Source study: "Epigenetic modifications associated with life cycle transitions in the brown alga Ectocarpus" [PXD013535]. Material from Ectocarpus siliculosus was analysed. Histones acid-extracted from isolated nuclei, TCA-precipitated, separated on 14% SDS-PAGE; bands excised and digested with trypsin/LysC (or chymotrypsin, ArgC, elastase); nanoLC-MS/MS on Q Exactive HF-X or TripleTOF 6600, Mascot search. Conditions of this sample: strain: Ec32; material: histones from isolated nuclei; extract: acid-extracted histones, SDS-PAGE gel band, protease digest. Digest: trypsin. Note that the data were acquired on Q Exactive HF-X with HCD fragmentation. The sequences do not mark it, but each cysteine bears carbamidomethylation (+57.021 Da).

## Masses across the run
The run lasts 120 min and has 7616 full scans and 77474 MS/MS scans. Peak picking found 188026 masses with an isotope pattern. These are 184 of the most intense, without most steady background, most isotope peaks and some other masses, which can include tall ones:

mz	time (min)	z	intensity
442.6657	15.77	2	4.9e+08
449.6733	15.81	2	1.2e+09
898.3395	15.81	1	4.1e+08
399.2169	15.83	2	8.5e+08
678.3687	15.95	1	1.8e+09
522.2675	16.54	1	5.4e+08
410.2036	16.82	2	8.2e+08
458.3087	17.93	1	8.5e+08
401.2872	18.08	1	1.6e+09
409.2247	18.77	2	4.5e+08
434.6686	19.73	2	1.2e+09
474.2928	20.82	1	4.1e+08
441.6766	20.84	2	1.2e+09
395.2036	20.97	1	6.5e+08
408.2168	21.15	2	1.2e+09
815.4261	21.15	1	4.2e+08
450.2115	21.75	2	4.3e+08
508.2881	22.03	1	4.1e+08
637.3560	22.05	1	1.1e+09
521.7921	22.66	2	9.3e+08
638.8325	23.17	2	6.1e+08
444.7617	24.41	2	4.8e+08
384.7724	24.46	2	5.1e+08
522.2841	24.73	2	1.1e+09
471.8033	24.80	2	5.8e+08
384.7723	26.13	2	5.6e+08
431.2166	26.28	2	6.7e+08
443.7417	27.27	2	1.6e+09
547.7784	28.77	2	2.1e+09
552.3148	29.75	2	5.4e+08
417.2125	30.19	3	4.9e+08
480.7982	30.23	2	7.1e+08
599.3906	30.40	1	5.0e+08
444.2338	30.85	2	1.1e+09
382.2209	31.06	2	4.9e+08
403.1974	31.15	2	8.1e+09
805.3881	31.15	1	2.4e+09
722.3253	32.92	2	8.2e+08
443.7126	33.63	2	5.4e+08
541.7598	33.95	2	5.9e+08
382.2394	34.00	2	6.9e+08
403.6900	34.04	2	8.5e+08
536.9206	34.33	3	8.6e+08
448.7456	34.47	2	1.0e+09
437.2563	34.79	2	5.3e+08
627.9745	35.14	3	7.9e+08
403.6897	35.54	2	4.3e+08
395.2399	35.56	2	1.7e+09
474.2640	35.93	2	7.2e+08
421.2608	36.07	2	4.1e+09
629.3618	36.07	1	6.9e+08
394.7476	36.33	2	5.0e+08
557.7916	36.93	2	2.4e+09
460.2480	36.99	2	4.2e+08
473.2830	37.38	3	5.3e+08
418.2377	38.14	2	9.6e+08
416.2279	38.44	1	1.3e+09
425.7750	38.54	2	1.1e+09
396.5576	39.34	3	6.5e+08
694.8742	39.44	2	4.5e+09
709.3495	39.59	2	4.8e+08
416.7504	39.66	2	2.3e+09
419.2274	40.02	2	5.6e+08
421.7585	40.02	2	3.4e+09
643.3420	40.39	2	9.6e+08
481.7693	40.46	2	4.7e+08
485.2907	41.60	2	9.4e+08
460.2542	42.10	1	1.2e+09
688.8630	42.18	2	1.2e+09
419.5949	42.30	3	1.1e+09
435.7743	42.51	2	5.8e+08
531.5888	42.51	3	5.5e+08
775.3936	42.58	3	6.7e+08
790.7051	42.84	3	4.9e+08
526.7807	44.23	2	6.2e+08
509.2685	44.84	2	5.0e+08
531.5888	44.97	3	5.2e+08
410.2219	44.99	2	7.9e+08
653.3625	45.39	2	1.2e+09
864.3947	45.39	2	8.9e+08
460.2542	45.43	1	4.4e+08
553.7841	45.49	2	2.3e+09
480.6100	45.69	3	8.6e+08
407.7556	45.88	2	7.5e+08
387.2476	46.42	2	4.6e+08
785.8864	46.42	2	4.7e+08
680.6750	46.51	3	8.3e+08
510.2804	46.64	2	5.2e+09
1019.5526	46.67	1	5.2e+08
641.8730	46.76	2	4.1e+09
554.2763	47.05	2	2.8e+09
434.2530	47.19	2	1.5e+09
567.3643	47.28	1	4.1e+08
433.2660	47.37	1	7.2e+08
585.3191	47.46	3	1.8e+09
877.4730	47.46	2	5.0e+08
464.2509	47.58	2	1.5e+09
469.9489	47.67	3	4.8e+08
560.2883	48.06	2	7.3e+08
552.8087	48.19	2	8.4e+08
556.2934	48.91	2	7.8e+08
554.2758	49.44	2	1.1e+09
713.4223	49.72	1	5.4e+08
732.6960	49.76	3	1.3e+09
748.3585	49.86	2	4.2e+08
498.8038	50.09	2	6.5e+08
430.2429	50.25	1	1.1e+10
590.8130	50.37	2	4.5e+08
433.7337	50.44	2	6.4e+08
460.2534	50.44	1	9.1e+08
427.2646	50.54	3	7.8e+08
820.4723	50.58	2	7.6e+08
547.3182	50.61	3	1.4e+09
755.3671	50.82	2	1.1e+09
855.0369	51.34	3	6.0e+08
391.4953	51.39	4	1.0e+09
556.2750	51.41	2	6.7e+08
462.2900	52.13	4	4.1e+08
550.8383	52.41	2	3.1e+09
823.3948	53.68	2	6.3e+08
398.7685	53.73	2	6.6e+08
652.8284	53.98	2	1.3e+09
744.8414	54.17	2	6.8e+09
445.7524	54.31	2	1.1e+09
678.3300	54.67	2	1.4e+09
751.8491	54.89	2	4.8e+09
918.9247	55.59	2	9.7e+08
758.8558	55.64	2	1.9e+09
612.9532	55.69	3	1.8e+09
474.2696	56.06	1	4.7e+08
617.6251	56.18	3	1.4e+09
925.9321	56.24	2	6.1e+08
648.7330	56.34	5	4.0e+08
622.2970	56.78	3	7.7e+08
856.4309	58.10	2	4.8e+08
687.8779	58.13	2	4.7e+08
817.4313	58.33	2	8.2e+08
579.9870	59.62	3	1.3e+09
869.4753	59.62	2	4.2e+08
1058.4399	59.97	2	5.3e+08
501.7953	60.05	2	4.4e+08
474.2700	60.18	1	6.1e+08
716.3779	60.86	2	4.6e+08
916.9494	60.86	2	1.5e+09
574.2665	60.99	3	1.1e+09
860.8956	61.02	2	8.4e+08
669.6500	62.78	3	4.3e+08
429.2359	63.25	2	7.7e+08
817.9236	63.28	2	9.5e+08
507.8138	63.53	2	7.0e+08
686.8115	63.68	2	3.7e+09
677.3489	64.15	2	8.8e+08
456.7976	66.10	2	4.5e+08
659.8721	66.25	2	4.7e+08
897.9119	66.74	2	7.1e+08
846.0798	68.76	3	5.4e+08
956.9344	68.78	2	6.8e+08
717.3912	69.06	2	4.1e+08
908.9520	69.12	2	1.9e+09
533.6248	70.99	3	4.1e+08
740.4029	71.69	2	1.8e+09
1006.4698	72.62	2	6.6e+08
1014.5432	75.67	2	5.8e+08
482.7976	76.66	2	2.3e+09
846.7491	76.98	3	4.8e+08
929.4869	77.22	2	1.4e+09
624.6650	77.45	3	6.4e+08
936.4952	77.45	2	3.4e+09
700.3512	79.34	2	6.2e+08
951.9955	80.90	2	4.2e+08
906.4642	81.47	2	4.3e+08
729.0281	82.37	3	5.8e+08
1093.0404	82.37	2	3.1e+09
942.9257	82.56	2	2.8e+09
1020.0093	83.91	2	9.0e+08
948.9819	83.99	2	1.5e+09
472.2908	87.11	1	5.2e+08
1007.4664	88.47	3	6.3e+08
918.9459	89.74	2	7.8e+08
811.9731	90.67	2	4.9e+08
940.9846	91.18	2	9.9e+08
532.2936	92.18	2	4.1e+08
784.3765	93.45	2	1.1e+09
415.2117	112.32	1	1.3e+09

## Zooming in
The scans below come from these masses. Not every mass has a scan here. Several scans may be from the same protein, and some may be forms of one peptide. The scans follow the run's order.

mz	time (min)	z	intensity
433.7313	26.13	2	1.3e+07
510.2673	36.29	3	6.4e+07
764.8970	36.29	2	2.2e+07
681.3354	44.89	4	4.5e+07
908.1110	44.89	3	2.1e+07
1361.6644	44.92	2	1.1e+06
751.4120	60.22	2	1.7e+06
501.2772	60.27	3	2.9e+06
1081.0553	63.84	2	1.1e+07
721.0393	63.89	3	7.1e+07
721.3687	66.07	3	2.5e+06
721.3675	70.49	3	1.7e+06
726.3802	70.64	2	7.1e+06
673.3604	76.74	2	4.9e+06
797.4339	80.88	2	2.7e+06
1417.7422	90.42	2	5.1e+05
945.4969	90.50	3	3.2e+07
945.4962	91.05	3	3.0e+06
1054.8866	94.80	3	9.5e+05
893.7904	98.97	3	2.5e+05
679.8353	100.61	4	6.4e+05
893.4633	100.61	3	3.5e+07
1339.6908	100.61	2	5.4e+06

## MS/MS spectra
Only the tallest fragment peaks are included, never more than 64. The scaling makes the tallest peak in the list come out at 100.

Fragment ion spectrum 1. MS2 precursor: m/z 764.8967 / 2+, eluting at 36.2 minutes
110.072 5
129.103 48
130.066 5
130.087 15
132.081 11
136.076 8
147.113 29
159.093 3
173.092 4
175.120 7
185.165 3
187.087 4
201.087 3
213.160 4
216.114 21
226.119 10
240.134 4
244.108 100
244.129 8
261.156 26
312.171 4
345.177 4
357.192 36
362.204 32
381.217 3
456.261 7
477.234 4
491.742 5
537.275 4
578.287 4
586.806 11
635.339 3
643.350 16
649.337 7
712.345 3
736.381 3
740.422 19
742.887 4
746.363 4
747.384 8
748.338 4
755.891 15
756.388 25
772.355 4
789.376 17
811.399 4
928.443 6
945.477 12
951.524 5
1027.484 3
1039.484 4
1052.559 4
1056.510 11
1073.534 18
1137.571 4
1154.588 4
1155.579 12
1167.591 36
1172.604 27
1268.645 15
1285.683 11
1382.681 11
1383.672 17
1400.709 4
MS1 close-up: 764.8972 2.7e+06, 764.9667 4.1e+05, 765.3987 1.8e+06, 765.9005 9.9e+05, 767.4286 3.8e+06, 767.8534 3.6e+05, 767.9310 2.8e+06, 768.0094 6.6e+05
Peptide candidates:
- GWIVQRPNTDTNK, probability 0.99
Peak assignments: y1-H2O at 129.103, y1-NH3 at 130.087, y1 at 147.113, Imm-W at 159.093, internal IV-CO at 185.165, internal IV at 213.160, a2 at 216.114, b2 at 244.108, y2-NH3 at 244.129, y2 at 261.156, y3-NH3 at 345.177, b3 at 357.192, y3 at 362.204, b4 at 456.261, y4 at 477.234, y9++ at 537.275, y10++ at 586.806, y11++ at 643.350, y12++ at 736.381, b6 at 740.422, parent-H2O++ at 755.891, parent-NH3++ at 756.388, y7-NH3 at 772.355, y7 at 789.376, y8-NH3 at 928.443, y8 at 945.477, b8 at 951.524, b9 at 1052.559, y9-NH3 at 1056.510, y9 at 1073.534, y10-H2O at 1154.588, y10-NH3 at 1155.579, b10 at 1167.591, y10 at 1172.604, b11 at 1268.645, y11 at 1285.683, b12 at 1382.681, b12 iso1 at 1383.672

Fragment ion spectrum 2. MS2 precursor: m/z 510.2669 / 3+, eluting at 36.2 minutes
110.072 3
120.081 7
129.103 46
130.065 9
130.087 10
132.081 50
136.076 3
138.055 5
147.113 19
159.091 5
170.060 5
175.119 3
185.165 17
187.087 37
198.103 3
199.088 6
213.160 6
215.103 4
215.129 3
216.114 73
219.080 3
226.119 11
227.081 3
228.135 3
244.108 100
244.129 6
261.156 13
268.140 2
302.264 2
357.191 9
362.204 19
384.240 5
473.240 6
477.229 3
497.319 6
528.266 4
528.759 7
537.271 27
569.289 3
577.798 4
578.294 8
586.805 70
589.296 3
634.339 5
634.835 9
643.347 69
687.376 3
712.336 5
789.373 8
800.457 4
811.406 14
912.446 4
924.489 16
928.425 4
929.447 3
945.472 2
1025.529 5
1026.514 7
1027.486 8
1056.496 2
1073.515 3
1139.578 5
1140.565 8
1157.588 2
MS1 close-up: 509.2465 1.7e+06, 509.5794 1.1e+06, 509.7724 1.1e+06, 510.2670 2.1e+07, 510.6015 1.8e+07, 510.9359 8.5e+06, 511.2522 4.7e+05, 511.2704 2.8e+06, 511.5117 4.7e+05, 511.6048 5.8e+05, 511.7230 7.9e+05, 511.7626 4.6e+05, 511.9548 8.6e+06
Same neutral mass as scan 1, in a different charge state and at about the same time. Recurring here: that scan's y2, y3, y4, y7, y8, y9++, y10++ and y11++.
Peptide candidates:
- GWIVQRPNTDTNK, probability 0.99
Peak assignments: y1-H2O at 129.103, y1-NH3 at 130.087, y1 at 147.113, Imm-W at 159.091, internal IV-CO at 185.165, internal IV at 213.160, a2 at 216.114, internal VQ at 228.135, b2 at 244.108, y2-NH3 at 244.129, y2 at 261.156, b3 at 357.191, y3 at 362.204, y8++ at 473.240, y4 at 477.229, internal IVQR at 497.319, y9-H2O++ at 528.266, y9-NH3++ at 528.759, y9++ at 537.271, y10-H2O++ at 577.798, y10-NH3++ at 578.294, y10++ at 586.805, y11-H2O++ at 634.339, y11++ at 643.347, y7 at 789.373, y8 at 945.472

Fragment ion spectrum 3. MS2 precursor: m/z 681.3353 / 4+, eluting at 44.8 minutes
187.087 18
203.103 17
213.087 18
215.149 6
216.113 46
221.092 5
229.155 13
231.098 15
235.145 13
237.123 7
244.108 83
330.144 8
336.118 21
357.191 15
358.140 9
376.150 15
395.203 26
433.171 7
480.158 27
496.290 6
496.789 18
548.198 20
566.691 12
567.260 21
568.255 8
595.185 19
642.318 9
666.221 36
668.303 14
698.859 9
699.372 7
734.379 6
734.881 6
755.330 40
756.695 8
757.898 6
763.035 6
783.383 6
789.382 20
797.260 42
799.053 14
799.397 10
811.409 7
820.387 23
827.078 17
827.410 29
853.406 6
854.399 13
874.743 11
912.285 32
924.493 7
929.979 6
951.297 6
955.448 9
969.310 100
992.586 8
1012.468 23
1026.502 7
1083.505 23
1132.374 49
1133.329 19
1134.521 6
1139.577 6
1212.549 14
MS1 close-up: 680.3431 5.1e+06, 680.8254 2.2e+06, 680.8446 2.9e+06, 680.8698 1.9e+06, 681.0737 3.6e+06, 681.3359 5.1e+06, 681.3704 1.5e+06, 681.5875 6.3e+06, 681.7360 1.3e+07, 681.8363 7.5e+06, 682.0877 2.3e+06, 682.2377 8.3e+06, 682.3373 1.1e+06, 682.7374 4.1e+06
Peptide candidates:
- GWIVQRPNTDTNKEAGTVSTGDYGR, probability 0.90
Peak assignments: a2 at 216.113, b2 at 244.108, internal GDY at 336.118, b3 at 357.191, y3 at 395.203, y6 at 668.303, y7 at 755.330, y22+++ at 789.382, b14-H2O++ at 811.409, y23+++ at 827.078, y23+++ iso1 at 827.410, y8 at 854.399, y9 at 955.448, y10 at 1012.468, y11 at 1083.505, y12 at 1212.549

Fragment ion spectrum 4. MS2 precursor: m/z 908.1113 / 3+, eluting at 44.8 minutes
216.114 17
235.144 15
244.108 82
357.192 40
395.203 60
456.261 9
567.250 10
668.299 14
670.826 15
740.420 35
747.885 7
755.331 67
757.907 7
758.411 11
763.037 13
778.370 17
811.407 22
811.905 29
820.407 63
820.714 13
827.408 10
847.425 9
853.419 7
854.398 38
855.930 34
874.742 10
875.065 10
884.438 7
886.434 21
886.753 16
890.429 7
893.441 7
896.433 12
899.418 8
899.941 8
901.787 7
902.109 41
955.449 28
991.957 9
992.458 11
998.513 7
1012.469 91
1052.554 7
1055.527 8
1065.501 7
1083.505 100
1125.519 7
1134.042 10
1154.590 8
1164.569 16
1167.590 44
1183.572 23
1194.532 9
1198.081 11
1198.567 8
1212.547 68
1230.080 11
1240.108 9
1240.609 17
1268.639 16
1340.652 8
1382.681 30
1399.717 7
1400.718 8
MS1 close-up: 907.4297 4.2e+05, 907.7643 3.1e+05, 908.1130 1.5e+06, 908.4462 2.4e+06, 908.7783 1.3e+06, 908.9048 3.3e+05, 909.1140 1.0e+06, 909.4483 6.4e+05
The same neutral mass as scan 3, at another charge and at about the same time. Recurring here: scan 3's y3, y6, y7, y8, y9, y10, y11 and y12.
Peptide candidates:
- GWIVQRPNTDTNKEAGTVSTGDYGR, probability 0.99
Peak assignments: a2 at 216.114, b2 at 244.108, b3 at 357.192, y3 at 395.203, b4 at 456.261, y5 at 567.250, y6 at 668.299, y13++ at 670.826, b6 at 740.420, y7 at 755.331, y15++ at 778.370, b14-H2O++ at 811.407, b14-NH3++ at 811.905, b14++ at 820.407, b15-NH3++ at 847.425, y8 at 854.398, b15++ at 855.930, b16++ at 884.438, parent-H2O+++ at 902.109, y9 at 955.449, y19++ at 991.957, y19++ iso1 at 992.458, y10 at 1012.469, b9 at 1052.554, y11-H2O at 1065.501, y11 at 1083.505, y21-NH3++ at 1125.519, y21++ at 1134.042, b22++ at 1164.569, b10 at 1167.590, y22++ at 1183.572, y12-H2O at 1194.532, y12 at 1212.547, y23++ at 1240.108, y23++ iso1 at 1240.609, b11 at 1268.639, y13 at 1340.652, b12 at 1382.681

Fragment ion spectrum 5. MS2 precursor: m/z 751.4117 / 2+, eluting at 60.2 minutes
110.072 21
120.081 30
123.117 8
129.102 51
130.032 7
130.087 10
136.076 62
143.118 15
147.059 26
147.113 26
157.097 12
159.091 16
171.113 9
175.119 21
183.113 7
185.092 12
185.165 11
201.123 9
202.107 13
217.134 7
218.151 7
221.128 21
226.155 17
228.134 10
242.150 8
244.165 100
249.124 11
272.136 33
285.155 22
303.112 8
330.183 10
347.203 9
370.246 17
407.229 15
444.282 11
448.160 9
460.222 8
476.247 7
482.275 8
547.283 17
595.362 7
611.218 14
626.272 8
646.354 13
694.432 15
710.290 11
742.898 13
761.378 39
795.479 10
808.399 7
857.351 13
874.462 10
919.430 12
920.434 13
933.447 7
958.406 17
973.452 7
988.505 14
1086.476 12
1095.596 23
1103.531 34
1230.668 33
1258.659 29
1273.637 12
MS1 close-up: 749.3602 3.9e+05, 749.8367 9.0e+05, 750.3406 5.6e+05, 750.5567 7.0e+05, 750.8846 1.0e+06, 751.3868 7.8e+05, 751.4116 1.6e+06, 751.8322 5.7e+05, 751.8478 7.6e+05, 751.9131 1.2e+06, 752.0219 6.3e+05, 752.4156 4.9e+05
Peptide candidates:
- RDPILVTWNYPK, probability 0.99
Peak assignments: y1-H2O at 129.102, y1-NH3 at 130.087, Imm-Y at 136.076, y1 at 147.113, Imm-W at 159.091, y2-H2O at 226.155, y2 at 244.165, b2 at 272.136, y3 at 407.229, b4 at 482.275, b5 at 595.362, b6 at 694.432, parent-NH3++ at 742.898, b7 at 795.479, y6 at 808.399, b9 at 1095.596, a10 at 1230.668, b10 at 1258.659

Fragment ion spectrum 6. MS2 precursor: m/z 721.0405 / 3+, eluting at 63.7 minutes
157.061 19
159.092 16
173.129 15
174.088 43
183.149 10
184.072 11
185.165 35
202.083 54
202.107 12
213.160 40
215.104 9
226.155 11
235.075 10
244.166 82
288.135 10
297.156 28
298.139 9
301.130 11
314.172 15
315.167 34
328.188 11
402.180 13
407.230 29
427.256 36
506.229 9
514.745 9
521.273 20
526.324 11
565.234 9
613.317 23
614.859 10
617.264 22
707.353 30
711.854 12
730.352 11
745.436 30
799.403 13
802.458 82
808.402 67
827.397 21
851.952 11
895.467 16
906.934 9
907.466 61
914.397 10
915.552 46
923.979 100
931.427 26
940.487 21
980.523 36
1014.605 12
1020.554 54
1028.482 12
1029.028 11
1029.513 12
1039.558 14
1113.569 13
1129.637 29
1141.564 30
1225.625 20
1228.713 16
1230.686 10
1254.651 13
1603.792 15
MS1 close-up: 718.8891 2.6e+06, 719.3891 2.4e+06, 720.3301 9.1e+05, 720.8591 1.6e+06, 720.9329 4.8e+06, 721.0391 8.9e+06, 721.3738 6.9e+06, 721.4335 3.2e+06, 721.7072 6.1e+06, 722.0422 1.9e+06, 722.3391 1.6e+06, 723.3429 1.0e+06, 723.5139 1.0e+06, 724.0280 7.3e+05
Compared with scan 5, this peptide measures about 659.29 Da heavier. The peaks in common include that scan's y2, y3 and y6. Moved by the same mass: that scan's b2 to 931.427 (b9 here), b4 to 1141.564 (b11 here), b5 to 1254.651 (b12 here).
Peptide candidates:
- NSLGSSNRDPILVTWNYPK, probability 0.99
Peak assignments: Imm-W at 159.092, a2 at 174.088, b2-H2O at 184.072, b2 at 202.083, y2-H2O at 226.155, y2 at 244.166, internal TW at 288.135, b3-H2O at 297.156, b3-NH3 at 298.139, internal WN at 301.130, b3 at 315.167, internal TWN at 402.180, y3 at 407.230, b10-NH3++ at 506.229, b10++ at 514.745, y4 at 521.273, y5 at 707.353, y6 at 808.402, y14++ at 851.952, y15++ at 895.467, y7 at 907.466, b9-NH3 at 914.397, y16++ at 923.979, b9 at 931.427, y17++ at 980.523, y8 at 1020.554, b10 at 1028.482, a11 at 1113.569, b11 at 1141.564, y10 at 1230.686, b12 at 1254.651
Likely co-fragmented peptide: VLVDVLGPTFRPK/2 at m/z 720.93, with b2 at 213.160, b4 at 427.256, b5 at 526.324, y6 at 745.436, y7 at 802.458, y10 at 1129.637, y11 at 1228.713

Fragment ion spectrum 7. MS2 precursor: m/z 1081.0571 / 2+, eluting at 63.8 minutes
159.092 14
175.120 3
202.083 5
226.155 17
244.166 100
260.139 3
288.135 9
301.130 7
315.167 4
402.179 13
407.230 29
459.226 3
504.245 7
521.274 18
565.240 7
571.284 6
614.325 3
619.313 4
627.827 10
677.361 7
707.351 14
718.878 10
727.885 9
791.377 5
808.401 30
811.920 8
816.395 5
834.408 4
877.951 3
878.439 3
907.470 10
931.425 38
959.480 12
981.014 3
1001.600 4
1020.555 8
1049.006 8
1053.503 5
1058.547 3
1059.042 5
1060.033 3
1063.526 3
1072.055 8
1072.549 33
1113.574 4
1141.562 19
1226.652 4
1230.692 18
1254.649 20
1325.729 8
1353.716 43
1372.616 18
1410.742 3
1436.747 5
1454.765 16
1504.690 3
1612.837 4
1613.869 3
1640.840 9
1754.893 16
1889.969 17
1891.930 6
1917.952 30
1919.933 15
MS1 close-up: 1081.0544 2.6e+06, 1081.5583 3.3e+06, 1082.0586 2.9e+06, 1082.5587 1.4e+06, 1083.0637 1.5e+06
The same neutral mass as scan 6, at another charge and at about the same time. Recurring here: that scan's y2, y3, y4, y5, y6, y7, y8 and y10.
Peptide candidates:
- NSLGSSNRDPILVTWNYPK, probability 0.98
Peak assignments: Imm-W at 159.092, b2 at 202.083, y2-H2O at 226.155, y2 at 244.166, internal TW-CO at 260.139, internal TW at 288.135, internal WN at 301.130, b3 at 315.167, internal TWN at 402.179, y3 at 407.230, b5 at 459.226, y4-NH3 at 504.245, y4 at 521.274, internal TWNY at 565.240, b11++ at 571.284, b12-NH3++ at 619.313, b12++ at 627.827, b13++ at 677.361, y5 at 707.351, b14-H2O++ at 718.878, b14++ at 727.885, y6-NH3 at 791.377, y6 at 808.401, b15-H2O++ at 811.920, b8 at 816.395, b16++ at 877.951, y7 at 907.470, b9 at 931.425, b17++ at 959.480, y8 at 1020.555, parent-H2O++ at 1072.055, parent-NH3++ at 1072.549, a11 at 1113.574, b11 at 1141.562, a12 at 1226.652, y10 at 1230.692, b12 at 1254.649, a13 at 1325.729, b13 at 1353.716, b14-H2O at 1436.747, b14 at 1454.765, b15 at 1640.840, b16 at 1754.893, b17 at 1917.952

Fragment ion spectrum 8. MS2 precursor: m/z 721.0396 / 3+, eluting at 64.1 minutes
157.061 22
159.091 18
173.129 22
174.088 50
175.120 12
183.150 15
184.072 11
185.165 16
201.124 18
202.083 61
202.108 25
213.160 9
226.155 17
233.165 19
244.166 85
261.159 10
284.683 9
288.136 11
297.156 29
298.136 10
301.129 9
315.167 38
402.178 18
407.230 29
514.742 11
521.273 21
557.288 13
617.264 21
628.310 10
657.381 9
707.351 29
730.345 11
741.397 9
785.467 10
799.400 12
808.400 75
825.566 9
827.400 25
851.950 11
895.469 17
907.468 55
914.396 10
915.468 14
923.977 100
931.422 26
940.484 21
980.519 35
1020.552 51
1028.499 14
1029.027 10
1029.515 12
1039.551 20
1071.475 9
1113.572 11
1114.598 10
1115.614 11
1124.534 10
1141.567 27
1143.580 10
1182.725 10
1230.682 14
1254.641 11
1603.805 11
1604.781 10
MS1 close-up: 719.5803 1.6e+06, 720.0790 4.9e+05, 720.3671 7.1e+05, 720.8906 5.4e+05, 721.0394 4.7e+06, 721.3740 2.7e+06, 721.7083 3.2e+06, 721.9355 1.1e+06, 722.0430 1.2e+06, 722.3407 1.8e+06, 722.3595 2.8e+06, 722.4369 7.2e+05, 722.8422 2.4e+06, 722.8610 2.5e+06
Same neutral mass as scan 7, in a different charge state and at about the same time. Shared peaks include that scan's y2, y3, y4, y5, y6, y7, y8 and y10.
Peptide candidates:
- NSLGSSNRDPILVTWNYPK, probability 0.99
Peak assignments: Imm-W at 159.091, internal SL-CO at 173.129, a2 at 174.088, b2-H2O at 184.072, internal LV-CO at 185.165, internal SL at 201.124, b2 at 202.083, internal LV at 213.160, y2-H2O at 226.155, y2 at 244.166, internal TW at 288.136, b3-H2O at 297.156, internal WN at 301.129, b3 at 315.167, internal TWN at 402.178, y3 at 407.230, b10++ at 514.742, y4 at 521.273, y5 at 707.351, y6 at 808.400, y14++ at 851.950, y15++ at 895.469, y7 at 907.468, b9-NH3 at 914.396, y16-NH3++ at 915.468, y16++ at 923.977, b9 at 931.422, y17++ at 980.519, y8 at 1020.552, a11 at 1113.572, b11-NH3 at 1124.534, b11 at 1141.567, y10 at 1230.682, b12 at 1254.641

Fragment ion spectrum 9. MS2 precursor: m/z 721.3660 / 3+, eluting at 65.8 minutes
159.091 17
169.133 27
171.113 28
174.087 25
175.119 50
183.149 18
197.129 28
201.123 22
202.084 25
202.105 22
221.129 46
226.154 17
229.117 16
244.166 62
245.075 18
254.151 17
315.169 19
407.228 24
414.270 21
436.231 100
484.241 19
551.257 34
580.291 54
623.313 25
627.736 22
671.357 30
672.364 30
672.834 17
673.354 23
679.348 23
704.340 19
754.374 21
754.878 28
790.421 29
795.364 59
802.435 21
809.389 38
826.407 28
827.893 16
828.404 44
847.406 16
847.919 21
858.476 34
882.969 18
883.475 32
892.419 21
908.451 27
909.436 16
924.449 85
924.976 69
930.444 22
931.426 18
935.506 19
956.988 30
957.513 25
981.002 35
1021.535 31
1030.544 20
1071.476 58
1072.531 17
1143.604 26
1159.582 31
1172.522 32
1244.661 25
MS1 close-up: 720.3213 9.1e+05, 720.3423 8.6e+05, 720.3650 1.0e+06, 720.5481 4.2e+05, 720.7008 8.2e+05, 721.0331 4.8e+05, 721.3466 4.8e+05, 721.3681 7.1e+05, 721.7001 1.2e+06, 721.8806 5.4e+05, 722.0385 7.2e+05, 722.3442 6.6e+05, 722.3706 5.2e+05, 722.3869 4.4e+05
Against scan 6, the neutral mass is about 0.98 Da heavier. The peaks in common include scan 6's b2, b3, b9, y2 and y3. Shifted by that mass, divided by the ion's charge: scan 6's y6 to 809.389, y7 to 908.451, y8 to 1021.535, y17++ to 981.002.
Peptide candidates:
- NSLGSSNRDPILVTWN[Deamidated]YPK, probability 0.80
- something else, probability 0.20
Peak assignments: Imm-W at 159.091, a2 at 174.087, b2 at 202.084, y2-H2O at 226.154, y2 at 244.166, b3 at 315.169, y3 at 407.228, y6 at 809.389, y7 at 908.451, b9 at 931.426, y17++ at 981.002, y8 at 1021.535

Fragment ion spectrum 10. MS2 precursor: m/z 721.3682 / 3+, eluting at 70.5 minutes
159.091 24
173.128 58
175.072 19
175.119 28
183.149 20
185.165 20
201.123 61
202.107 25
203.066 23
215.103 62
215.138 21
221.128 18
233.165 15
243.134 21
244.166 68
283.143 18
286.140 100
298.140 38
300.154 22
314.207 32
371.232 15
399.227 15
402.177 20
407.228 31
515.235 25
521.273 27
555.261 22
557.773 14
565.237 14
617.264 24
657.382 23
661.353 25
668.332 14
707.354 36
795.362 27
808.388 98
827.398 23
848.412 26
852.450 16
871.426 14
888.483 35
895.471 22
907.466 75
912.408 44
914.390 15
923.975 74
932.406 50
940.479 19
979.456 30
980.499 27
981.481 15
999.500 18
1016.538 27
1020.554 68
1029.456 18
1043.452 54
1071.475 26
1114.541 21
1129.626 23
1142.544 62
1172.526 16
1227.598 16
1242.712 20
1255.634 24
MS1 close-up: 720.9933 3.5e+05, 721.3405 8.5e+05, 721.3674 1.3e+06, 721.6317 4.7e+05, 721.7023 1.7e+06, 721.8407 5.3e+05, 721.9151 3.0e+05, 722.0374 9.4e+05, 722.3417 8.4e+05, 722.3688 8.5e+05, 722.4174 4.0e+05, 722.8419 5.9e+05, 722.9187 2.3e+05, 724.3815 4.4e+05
Compared with scan 6, this peptide measures about 0.98 Da heavier. Recurring here: scan 6's y3, y4, y5, y6, y7, y8, y15++ and y16++. Moved by the same mass, divided by the ion's charge: that scan's b2 to 203.066, b9 to 932.406, b10 to 1029.456, b10++ to 515.235, b11 to 1142.544.
Peptide candidates:
- N[Deamidated]SLGSSNRDPILVTWNYPK, probability 0.98
Peak assignments: Imm-W at 159.091, internal SL-CO at 173.128, a2 at 175.072, internal SL at 201.123, b2 at 203.066, y2 at 244.166, b3-H2O at 298.140, internal LVT at 314.207, internal TWN at 402.177, y3 at 407.228, b10++ at 515.235, y4 at 521.273, internal TWNY at 565.237, y5 at 707.354, y6 at 808.388, y15++ at 895.471, y7 at 907.466, b9-H2O at 914.390, y16++ at 923.975, b9 at 932.406, b18-H2O++ at 999.500, y8 at 1020.554, b10 at 1029.456, b11 at 1142.544, b12 at 1255.634

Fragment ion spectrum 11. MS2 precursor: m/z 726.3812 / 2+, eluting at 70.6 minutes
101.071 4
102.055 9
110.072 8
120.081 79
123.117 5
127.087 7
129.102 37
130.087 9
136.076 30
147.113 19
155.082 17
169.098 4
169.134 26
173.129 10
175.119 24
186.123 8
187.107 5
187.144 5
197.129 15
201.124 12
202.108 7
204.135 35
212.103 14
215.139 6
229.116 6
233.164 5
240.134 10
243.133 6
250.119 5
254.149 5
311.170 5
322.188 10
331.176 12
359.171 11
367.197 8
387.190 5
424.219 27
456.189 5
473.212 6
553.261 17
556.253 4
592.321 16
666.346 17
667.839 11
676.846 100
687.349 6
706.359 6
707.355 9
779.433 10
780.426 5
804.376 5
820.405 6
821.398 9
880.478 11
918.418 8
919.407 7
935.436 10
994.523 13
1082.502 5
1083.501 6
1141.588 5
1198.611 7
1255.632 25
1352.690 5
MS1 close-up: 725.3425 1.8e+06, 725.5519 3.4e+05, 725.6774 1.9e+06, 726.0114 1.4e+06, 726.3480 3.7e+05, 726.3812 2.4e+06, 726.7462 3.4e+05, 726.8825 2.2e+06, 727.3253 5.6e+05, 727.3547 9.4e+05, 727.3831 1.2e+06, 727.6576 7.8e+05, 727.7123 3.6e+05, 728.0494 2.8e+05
Peptide candidates:
- VPGGFNTLLEGYGK, probability 0.99
Peak assignments: Imm-E at 102.055, Imm-F at 120.081, internal PG-CO at 127.087, y1-H2O at 129.102, y1-NH3 at 130.087, Imm-Y at 136.076, y1 at 147.113, internal PG at 155.082, a2 at 169.134, y2-H2O at 186.123, y2-NH3 at 187.107, internal TL-CO at 187.144, b2 at 197.129, y2 at 204.135, internal PGG at 212.103, internal TL at 215.139, internal LE at 243.133, b3 at 254.149, b4 at 311.170, internal PGGF at 359.171, y3 at 367.197, y4 at 424.219, internal PGGFN at 473.212, y5 at 553.261, y6 at 666.346, y13-H2O++ at 667.839, y13++ at 676.846, y7 at 779.433, y8 at 880.478, y9 at 994.523, y10 at 1141.588, y11 at 1198.611, y12 at 1255.632, y13 at 1352.690

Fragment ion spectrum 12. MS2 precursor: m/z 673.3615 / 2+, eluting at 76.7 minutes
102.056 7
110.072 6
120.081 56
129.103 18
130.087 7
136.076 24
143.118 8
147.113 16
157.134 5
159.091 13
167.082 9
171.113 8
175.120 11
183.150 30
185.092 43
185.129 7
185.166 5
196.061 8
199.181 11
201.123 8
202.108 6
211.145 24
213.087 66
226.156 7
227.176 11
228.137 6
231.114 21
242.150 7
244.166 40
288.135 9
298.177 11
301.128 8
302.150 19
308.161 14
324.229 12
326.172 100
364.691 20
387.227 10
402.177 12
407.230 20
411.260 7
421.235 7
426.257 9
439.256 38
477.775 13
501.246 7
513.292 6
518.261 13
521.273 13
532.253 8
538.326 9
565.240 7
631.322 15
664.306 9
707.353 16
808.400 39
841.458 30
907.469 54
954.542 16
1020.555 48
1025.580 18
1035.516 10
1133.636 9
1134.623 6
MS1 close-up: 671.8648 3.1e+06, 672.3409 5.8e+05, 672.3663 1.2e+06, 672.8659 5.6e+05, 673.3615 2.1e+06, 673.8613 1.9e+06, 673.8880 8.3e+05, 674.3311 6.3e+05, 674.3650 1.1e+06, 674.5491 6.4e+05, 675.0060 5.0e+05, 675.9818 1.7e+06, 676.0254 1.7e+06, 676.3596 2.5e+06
Compared with scan 5, this peptide measures about 156.10 Da lighter. Recurring here: scan 5's y1, y2, y3 and y6. Shifted by that mass: scan 5's b4 to 326.172 (b3 here), b5 to 439.256 (b4 here), b6 to 538.326 (b5 here).
Peptide candidates:
- DPILVTWNYPK, probability 0.99
Peak assignments: y1-H2O at 129.103, y1-NH3 at 130.087, Imm-Y at 136.076, y1 at 147.113, Imm-W at 159.091, internal PI-CO at 183.150, a2 at 185.092, internal IL-CO at 199.181, internal VT at 201.123, internal PI at 211.145, b2 at 213.087, y2-H2O at 226.156, internal IL at 227.176, y2 at 244.166, internal TW at 288.135, a3 at 298.177, internal WN at 301.128, b3-H2O at 308.161, internal PIL at 324.229, b3 at 326.172, internal TWN at 402.177, y3 at 407.230, a4 at 411.260, b4 at 439.256, internal VTWN at 501.246, y4 at 521.273, b5 at 538.326, internal TWNY at 565.240, y5 at 707.353, y6 at 808.400, y7 at 907.469, y8 at 1020.555, y9 at 1133.636

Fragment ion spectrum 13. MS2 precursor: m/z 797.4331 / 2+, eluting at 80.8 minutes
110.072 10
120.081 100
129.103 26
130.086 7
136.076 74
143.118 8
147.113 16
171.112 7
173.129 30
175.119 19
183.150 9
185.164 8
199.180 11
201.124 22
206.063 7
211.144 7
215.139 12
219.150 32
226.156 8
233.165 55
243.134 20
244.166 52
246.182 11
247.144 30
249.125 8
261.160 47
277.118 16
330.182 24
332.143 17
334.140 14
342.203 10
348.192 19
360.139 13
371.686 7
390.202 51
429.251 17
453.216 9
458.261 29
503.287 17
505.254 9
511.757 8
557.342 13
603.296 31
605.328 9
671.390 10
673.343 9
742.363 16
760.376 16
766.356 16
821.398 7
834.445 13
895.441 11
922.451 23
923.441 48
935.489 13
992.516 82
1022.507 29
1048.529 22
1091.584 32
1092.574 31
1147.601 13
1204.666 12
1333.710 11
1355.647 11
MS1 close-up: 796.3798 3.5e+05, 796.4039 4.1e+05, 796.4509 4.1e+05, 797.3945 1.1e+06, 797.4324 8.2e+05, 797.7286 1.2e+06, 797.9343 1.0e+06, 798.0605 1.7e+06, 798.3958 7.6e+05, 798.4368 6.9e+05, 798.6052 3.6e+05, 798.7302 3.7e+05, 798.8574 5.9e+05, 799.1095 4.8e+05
Peptide candidates:
- FIELVGTYNPLATR, probability 0.98
Peak assignments: Imm-F at 120.081, Imm-Y at 136.076, y1 at 175.119, internal PL-CO at 183.150, internal PL at 211.144, internal IE-CO at 215.139, a2 at 233.165, internal IE at 243.134, b2 at 261.160, internal ELV at 342.203, b3 at 390.202, b4 at 503.287, y5 at 557.342, y6 at 671.390, y7 at 834.445, y8 at 935.489, y9 at 992.516, y10 at 1091.584, y11 at 1204.666, y12 at 1333.710

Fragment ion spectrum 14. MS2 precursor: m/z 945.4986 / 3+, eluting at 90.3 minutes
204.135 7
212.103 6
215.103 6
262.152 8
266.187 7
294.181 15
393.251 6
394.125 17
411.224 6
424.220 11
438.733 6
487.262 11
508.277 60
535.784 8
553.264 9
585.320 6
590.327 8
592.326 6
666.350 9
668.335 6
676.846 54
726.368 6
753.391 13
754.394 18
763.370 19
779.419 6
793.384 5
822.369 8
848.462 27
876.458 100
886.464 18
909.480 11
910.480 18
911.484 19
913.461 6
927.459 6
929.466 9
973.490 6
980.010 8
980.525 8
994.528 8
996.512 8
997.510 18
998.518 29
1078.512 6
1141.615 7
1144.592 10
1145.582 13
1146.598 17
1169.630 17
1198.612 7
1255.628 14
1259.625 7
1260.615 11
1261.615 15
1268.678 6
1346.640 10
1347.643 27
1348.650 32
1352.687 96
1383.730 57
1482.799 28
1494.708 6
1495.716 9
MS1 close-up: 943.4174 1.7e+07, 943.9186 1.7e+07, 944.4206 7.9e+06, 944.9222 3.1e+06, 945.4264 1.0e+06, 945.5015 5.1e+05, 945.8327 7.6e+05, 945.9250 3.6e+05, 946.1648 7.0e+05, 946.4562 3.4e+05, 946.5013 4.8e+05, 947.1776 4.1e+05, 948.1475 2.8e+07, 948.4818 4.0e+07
Compared with scan 11, the neutral mass is about 1382.73 Da heavier. Recurring here: that scan's y4, y5, y6, y9, y11, y12, y13 and y13++.
Peptide candidates:
- RLSEYNLPPVVDVPGGFNTLLEGYGK, probability 0.99
Peak assignments: y2 at 204.135, internal PGG at 212.103, internal VD at 215.103, internal PPV at 294.181, internal PPVV at 393.251, internal PVVD at 411.224, y4 at 424.220, b7++ at 438.733, b8++ at 487.262, internal PPVVD at 508.277, b9++ at 535.784, y5 at 553.264, b10++ at 585.320, y6 at 666.350, y13-NH3++ at 668.335, y13++ at 676.846, b6 at 763.370, a7 at 848.462, b7 at 876.458, y19++ at 980.010, y9 at 994.528, b21++ at 1141.615, b10 at 1169.630, y11 at 1198.612, y12 at 1255.628, y13 at 1352.687, b12 at 1383.730, b13 at 1482.799

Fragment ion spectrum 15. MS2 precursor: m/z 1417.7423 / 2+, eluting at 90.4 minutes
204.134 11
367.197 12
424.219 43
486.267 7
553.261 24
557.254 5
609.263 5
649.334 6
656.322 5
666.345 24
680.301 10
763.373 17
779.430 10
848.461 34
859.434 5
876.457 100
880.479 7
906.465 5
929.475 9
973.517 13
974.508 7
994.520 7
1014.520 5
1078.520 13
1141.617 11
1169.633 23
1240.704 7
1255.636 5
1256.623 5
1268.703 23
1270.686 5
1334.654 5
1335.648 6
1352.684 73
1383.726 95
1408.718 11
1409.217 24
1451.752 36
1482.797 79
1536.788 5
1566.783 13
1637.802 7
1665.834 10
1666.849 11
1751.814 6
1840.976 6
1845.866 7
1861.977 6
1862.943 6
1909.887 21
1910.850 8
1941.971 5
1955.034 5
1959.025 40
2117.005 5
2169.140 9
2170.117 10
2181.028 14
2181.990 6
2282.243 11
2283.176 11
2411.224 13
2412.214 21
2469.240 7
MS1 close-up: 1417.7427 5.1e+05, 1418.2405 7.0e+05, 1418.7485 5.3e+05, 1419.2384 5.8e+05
The same neutral mass as scan 14, at another charge and at about the same time. Shared peaks include scan 14's b21++, y2, y4, y5, y6, y9, y12 and y13.
Peptide candidates:
- RLSEYNLPPVVDVPGGFNTLLEGYGK, probability 0.99
Peak assignments: y2 at 204.134, y3 at 367.197, y4 at 424.219, b4 at 486.267, y5 at 553.261, b5 at 649.334, y6 at 666.345, b6 at 763.373, y7 at 779.430, a7 at 848.461, b7-NH3 at 859.434, b7 at 876.457, y8 at 880.479, b8 at 973.517, y9 at 994.520, b21++ at 1141.617, b10 at 1169.633, a11 at 1240.704, y12 at 1255.636, b11 at 1268.703, y13-NH3 at 1335.648, y13 at 1352.684, b12 at 1383.726, parent-H2O++ at 1408.718, parent-NH3++ at 1409.217, y14 at 1451.752, b13 at 1482.797, y15 at 1566.783, y16 at 1665.834, y16 iso1 at 1666.849, b17 at 1840.976, y18 at 1861.977, y19 at 1959.025, b20 at 2169.140, b21 at 2282.243

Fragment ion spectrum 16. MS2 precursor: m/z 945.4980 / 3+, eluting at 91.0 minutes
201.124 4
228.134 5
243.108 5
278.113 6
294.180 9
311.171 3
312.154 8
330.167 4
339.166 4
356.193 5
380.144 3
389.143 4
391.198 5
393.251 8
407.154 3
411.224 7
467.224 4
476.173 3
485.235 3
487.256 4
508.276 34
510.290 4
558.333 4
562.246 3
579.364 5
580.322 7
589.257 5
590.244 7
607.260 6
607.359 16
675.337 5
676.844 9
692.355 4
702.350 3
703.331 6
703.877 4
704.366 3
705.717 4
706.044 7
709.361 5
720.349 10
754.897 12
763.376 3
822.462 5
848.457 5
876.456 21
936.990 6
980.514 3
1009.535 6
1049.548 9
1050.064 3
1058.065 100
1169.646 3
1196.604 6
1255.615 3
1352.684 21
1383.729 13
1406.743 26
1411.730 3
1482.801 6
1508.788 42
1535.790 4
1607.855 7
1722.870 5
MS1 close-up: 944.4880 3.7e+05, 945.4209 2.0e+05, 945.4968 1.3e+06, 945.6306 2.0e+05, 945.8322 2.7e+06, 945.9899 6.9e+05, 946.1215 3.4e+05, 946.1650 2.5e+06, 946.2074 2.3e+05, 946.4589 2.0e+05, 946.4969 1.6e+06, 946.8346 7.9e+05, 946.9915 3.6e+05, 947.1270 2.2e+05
Same neutral mass and time as scan 14, whose b7, b8++, b10, b12, b13, y12, y13 and y13++ recur. So this is probably the same peptide, although on its own this scan gives no match.
Peptide candidates: no peptide assigned
Part of the spectrum fits: QNLEPLFEQYINNLR/2 at m/z 945.99, with b2 at 243.108, b3 at 356.193, b4 at 485.235, y9 at 1196.604, y11 at 1406.743, y12 at 1535.790

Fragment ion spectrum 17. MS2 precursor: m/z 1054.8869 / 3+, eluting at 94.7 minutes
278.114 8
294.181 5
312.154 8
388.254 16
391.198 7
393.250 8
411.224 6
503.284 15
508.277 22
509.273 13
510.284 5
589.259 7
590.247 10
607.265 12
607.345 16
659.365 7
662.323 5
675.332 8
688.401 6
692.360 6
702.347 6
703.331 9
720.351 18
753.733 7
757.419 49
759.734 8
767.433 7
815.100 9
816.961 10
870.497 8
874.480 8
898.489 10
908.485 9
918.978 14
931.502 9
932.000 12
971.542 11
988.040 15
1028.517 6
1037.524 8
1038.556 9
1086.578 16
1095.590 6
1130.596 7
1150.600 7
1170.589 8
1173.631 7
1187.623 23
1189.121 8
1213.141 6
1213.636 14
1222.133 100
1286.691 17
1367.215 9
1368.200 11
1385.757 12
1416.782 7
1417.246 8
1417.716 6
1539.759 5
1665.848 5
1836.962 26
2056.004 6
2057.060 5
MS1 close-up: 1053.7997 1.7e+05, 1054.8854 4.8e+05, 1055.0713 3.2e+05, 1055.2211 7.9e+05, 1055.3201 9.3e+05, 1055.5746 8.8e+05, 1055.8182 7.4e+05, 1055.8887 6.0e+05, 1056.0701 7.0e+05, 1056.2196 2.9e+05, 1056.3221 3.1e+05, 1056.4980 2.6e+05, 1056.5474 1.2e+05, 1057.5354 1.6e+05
Peptide candidates:
- LSEYNLPPVVDVPGGFNTLLEGYGKDGALK, probability 0.90
Peak assignments: internal YN at 278.114, internal PPV at 294.181, b3-H2O at 312.154, y4 at 388.254, internal YNL at 391.198, internal PPVV at 393.250, internal PVVD at 411.224, y5 at 503.284, internal PPVVD at 508.277, b5-H2O at 589.259, b5-NH3 at 590.247, b5 at 607.265, internal PPVVDV at 607.345, y7 at 688.401, a6 at 692.360, b6-H2O at 702.347, b6-NH3 at 703.331, b6 at 720.351, y9 at 908.485, y18++ at 918.978, y10 at 1037.524, b10-NH3 at 1095.590, y11 at 1150.600, y23++ at 1173.631, y24-H2O++ at 1213.141, y24-NH3++ at 1213.636, y24++ at 1222.133, y27++ at 1417.246, y16-NH3 at 1665.848, y18 at 1836.962

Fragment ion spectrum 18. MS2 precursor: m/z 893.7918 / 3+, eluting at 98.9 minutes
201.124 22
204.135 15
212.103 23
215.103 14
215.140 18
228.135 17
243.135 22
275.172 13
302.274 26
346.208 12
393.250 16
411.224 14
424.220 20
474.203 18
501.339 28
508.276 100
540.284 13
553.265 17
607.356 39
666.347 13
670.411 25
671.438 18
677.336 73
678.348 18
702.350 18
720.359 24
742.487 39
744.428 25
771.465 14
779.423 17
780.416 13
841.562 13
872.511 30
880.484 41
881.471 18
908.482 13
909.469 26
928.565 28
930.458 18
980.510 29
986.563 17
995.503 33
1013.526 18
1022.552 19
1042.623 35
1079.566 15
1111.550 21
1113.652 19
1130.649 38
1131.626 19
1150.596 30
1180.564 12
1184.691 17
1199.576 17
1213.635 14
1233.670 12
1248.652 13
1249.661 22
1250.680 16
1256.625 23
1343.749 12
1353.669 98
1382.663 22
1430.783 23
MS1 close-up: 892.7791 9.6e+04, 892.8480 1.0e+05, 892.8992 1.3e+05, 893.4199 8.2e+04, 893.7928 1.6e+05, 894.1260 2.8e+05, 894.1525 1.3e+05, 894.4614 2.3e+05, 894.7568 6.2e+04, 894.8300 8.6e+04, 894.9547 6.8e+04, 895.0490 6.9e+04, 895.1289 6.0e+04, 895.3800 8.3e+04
Relative to scan 15, the neutral mass is about 155.12 Da lighter. Shared peaks include that scan's y2, y4, y5, y6, y7 and y8.
Peptide candidates:
- LSEYNLPPVVDVPGGFN[Deamidated]TLLEGYGK, probability 0.95
Peak assignments: b2 at 201.124, y2 at 204.135, internal PGG at 212.103, internal PPVV at 393.250, internal PVVD at 411.224, y4 at 424.220, internal PPVVD at 508.276, y5 at 553.265, y6 at 666.347, y13++ at 677.336, b6-H2O at 702.350, b6 at 720.359, y7 at 779.423, y8 at 880.484, y19++ at 980.510, y9 at 995.503, b9 at 1013.526, y12 at 1256.625, y13 at 1353.669

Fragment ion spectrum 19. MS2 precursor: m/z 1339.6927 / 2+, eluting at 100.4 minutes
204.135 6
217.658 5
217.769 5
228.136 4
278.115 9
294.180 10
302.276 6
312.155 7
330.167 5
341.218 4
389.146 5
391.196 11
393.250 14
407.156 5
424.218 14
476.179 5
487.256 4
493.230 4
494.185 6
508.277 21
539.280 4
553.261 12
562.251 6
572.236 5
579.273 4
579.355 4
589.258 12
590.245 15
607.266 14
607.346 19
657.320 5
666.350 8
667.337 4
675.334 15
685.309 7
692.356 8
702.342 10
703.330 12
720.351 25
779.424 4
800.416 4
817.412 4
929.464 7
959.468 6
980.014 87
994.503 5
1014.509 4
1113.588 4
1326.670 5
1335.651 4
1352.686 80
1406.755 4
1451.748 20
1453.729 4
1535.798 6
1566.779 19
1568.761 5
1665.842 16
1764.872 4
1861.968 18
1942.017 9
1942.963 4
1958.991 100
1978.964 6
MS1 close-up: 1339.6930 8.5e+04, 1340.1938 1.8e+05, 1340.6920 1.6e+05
Compared with scan 18, the neutral mass is about 0.98 Da lighter. Recurring here: scan 18's b6, y2, y4, y5, y6 and y7. Shifted by that mass, divided by the ion's charge: that scan's y9 to 994.503, y13 to 1352.686, y19++ to 980.014.
Peptide candidates:
- LSEYNLPPVVDVPGGFNTLLEGYGK, probability 0.99
Peak assignments: y2 at 204.135, internal NL at 228.136, internal YN at 278.115, internal PPV at 294.180, b3-H2O at 312.155, b3 at 330.167, internal EYN-H2O at 389.146, internal YNL at 391.196, internal PPVV at 393.250, internal EYN at 407.156, y4 at 424.218, b4 at 493.230, internal SEYN at 494.185, internal PPVVD at 508.277, y5 at 553.261, a5 at 579.273, b5-H2O at 589.258, b5-NH3 at 590.245, b5 at 607.266, internal PPVVDV at 607.346, y6 at 666.350, a6 at 692.356, b6-H2O at 702.342, b6-NH3 at 703.330, b6 at 720.351, y7 at 779.424, b7 at 817.412, y19++ at 980.014, y9 at 994.503, b12 at 1326.670, y13-NH3 at 1335.651, y13 at 1352.686, y14 at 1451.748, y15 at 1566.779, y16 at 1665.842, y18 at 1861.968, y19-NH3 at 1942.017, y19 at 1958.991

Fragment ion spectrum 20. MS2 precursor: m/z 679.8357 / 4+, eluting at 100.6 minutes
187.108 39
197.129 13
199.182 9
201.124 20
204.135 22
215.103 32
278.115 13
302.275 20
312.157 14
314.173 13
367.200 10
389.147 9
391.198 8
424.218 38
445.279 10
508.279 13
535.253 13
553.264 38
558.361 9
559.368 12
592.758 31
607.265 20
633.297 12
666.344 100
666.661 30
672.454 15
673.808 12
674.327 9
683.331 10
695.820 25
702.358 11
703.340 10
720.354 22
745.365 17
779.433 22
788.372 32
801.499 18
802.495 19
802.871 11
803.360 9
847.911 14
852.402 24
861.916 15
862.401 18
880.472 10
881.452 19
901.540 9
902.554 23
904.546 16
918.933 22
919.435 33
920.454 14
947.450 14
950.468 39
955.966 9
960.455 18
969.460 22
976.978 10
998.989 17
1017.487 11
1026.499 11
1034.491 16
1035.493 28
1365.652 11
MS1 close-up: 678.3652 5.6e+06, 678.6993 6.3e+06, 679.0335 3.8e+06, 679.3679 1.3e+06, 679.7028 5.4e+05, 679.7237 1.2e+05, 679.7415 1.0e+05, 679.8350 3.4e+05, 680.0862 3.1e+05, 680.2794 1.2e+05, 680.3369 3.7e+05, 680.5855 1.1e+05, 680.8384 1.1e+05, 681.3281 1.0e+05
Peptide candidates: no confident match

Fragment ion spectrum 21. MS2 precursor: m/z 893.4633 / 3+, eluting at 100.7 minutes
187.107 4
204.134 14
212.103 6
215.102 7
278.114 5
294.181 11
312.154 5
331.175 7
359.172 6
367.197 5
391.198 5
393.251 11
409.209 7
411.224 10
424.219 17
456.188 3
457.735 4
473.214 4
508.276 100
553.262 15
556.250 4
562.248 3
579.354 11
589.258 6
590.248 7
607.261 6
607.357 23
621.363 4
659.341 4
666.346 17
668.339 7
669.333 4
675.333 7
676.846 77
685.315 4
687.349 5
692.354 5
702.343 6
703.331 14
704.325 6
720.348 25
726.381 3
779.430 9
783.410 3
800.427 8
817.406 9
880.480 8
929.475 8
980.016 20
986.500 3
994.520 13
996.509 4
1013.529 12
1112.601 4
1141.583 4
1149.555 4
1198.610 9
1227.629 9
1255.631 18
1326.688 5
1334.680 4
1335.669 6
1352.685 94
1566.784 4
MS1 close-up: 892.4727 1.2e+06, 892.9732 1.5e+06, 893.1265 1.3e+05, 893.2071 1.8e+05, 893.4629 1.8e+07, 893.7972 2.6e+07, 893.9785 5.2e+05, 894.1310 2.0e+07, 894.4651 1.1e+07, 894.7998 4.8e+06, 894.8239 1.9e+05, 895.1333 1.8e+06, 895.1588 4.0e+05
Same neutral mass as scan 19, at another charge and at about the same time. Shared peaks include scan 19's y4, y5, y6, y7, y9, y13, y15 and y19++.
Peptide candidates:
- LSEYNLPPVVDVPGGFNTLLEGYGK, probability 0.99
Peak assignments: y2-NH3 at 187.107, y2 at 204.134, internal PGG at 212.103, internal VD at 215.102, internal YN at 278.114, internal PPV at 294.181, b3-H2O at 312.154, internal PGGF at 359.172, y3 at 367.197, internal YNL at 391.198, internal PPVV at 393.251, internal PVVD at 411.224, y4 at 424.219, internal PGGFN at 473.214, internal PPVVD at 508.276, y5 at 553.262, b5-H2O at 589.258, b5-NH3 at 590.248, y6 at 666.346, y13-NH3++ at 668.339, y13++ at 676.846, b6-H2O at 702.343, b6-NH3 at 703.331, y14++ at 726.381, y7 at 779.430, b7 at 817.406, y8 at 880.480, y19++ at 980.016, y9 at 994.520, b9-NH3 at 996.509, b9 at 1013.529, b10 at 1112.601, y10 at 1141.583, y11 at 1198.610, b11 at 1227.629, y12 at 1255.631, b12 at 1326.688, y13-H2O at 1334.680, y13-NH3 at 1335.669, y13 at 1352.685, y15 at 1566.784

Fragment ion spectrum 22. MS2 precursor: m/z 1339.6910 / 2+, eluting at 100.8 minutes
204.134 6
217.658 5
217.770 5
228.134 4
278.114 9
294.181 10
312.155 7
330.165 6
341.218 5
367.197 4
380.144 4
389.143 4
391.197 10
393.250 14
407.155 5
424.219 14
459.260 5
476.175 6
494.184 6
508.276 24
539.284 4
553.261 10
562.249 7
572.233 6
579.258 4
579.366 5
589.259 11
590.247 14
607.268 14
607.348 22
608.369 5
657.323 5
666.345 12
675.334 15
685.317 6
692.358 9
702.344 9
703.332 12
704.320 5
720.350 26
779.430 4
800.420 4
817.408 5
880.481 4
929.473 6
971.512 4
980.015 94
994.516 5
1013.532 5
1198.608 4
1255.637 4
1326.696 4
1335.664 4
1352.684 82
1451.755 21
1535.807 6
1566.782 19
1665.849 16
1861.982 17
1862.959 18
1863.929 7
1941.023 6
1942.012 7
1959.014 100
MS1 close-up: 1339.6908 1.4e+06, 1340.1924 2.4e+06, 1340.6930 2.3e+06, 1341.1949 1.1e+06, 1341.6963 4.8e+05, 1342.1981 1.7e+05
Same neutral mass as scan 21, in a different charge state and at about the same time. Shared peaks include that scan's y7, y8, y9, y11, y12, y13, y15 and y19++.
Peptide candidates:
- LSEYNLPPVVDVPGGFNTLLEGYGK, probability 0.99
Peak assignments: y2 at 204.134, internal NL at 228.134, internal YN at 278.114, internal PPV at 294.181, b3-H2O at 312.155, b3 at 330.165, y3 at 367.197, internal SEY at 380.144, internal EYN-H2O at 389.143, internal YNL at 391.197, internal PPVV at 393.250, internal EYN at 407.155, y4 at 424.219, internal SEYN at 494.184, internal PPVVD at 508.276, y5 at 553.261, b5-H2O at 589.259, b5-NH3 at 590.247, b5 at 607.268, internal PPVVDV at 607.348, y6 at 666.345, a6 at 692.358, b6-H2O at 702.344, b6-NH3 at 703.332, b6 at 720.350, y7 at 779.430, b7 at 817.408, y8 at 880.481, y19++ at 980.015, y9 at 994.516, b9 at 1013.532, y11 at 1198.608, y12 at 1255.637, b12 at 1326.696, y13-NH3 at 1335.664, y13 at 1352.684, y14 at 1451.755, y15 at 1566.782, y16 at 1665.849, y18 at 1861.982, y19-H2O at 1941.023, y19-NH3 at 1942.012, y19 at 1959.014

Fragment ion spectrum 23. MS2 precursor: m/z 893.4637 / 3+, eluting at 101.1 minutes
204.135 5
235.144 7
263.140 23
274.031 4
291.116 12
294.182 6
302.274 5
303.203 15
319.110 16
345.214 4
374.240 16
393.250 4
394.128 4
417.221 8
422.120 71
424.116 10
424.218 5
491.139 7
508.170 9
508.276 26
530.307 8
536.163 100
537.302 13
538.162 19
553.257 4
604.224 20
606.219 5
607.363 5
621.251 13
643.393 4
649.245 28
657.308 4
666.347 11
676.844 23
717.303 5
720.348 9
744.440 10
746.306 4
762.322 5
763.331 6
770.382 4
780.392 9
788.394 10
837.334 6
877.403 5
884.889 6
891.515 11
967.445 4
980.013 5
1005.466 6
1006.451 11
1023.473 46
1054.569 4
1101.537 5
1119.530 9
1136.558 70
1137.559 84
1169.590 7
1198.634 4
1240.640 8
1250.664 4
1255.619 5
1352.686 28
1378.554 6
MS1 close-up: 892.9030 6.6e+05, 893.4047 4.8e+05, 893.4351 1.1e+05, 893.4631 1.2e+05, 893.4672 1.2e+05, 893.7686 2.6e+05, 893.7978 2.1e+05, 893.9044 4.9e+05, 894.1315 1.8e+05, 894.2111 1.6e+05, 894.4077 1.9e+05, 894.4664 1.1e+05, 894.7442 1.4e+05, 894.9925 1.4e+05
The same precursor as scan 21 and at about the same time. Recurring here: that scan's y4, y5, y6, y11, y12, y13, y13++ and y19++.
Peptide candidates:
- LSEYNLPPVVDVPGGFNTLLEGYGK, probability 0.90
Peak assignments: y2 at 204.135, y4 at 424.218, y5 at 553.257, y6 at 666.347, y13++ at 676.844, b6 at 720.348, y19++ at 980.013, y11 at 1198.634, y12 at 1255.619, y13 at 1352.686

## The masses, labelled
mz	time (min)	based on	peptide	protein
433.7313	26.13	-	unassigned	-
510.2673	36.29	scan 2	GWIVQRPNTDTNK	PsbP C-terminal domain-containing protein (D8LLI1)
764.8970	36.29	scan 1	GWIVQRPNTDTNK	PsbP C-terminal domain-containing protein (D8LLI1)
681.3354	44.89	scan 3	GWIVQRPNTDTNKEAGTVSTGDYGR	PsbP C-terminal domain-containing protein (D8LLI1)
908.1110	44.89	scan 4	GWIVQRPNTDTNKEAGTVSTGDYGR	PsbP C-terminal domain-containing protein (D8LLI1)
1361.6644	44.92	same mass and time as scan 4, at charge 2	GWIVQRPNTDTNKEAGTVSTGDYGR	PsbP C-terminal domain-containing protein (D8LLI1)
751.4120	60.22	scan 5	RDPILVTWNYPK	PsbP C-terminal domain-containing protein (D8LLI1)
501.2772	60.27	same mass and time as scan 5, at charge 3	RDPILVTWNYPK	PsbP C-terminal domain-containing protein (D8LLI1)
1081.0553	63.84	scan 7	NSLGSSNRDPILVTWNYPK	PsbP C-terminal domain-containing protein (D8LLI1)
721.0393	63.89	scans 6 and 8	NSLGSSNRDPILVTWNYPK	PsbP C-terminal domain-containing protein (D8LLI1)
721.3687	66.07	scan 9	NSLGSSNRDPILVTWN[Deamidated]YPK (uncertain)	PsbP C-terminal domain-containing protein (D8LLI1), if the peptide is right
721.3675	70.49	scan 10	N[Deamidated]SLGSSNRDPILVTWNYPK	PsbP C-terminal domain-containing protein (D8LLI1)
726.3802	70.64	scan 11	VPGGFNTLLEGYGK	PsbP C-terminal domain-containing protein (D8LLI1)
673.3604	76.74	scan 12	DPILVTWNYPK	PsbP C-terminal domain-containing protein (D8LLI1)
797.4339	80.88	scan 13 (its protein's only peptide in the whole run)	FIELVGTYNPLATR	30S ribosomal protein S16 (D8LTT8) (rests on one peptide)
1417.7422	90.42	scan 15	RLSEYNLPPVVDVPGGFNTLLEGYGK	PsbP C-terminal domain-containing protein (D8LLI1)
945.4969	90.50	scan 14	RLSEYNLPPVVDVPGGFNTLLEGYGK	PsbP C-terminal domain-containing protein (D8LLI1)
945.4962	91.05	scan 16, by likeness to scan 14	RLSEYNLPPVVDVPGGFNTLLEGYGK	PsbP C-terminal domain-containing protein (D8LLI1)
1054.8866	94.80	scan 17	LSEYNLPPVVDVPGGFNTLLEGYGKDGALK	PsbP C-terminal domain-containing protein (D8LLI1)
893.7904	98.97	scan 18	LSEYNLPPVVDVPGGFN[Deamidated]TLLEGYGK	PsbP C-terminal domain-containing protein (D8LLI1)
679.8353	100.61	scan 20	unassigned	-
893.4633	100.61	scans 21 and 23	LSEYNLPPVVDVPGGFNTLLEGYGK	PsbP C-terminal domain-containing protein (D8LLI1)
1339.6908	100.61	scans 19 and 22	LSEYNLPPVVDVPGGFNTLLEGYGK	PsbP C-terminal domain-containing protein (D8LLI1)

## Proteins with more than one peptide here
- Scans 1, 2, 3, 4, 5, 6, 7, 8, 10, 11, 12, 14, 15, 17, 18, 19, 21, 22 and 23: 9 peptides of PsbP C-terminal domain-containing protein (Esi_0368_0002, D8LLI1). These scans cover residues 97-171 of its 298 residues. Scan 9 may belong here too.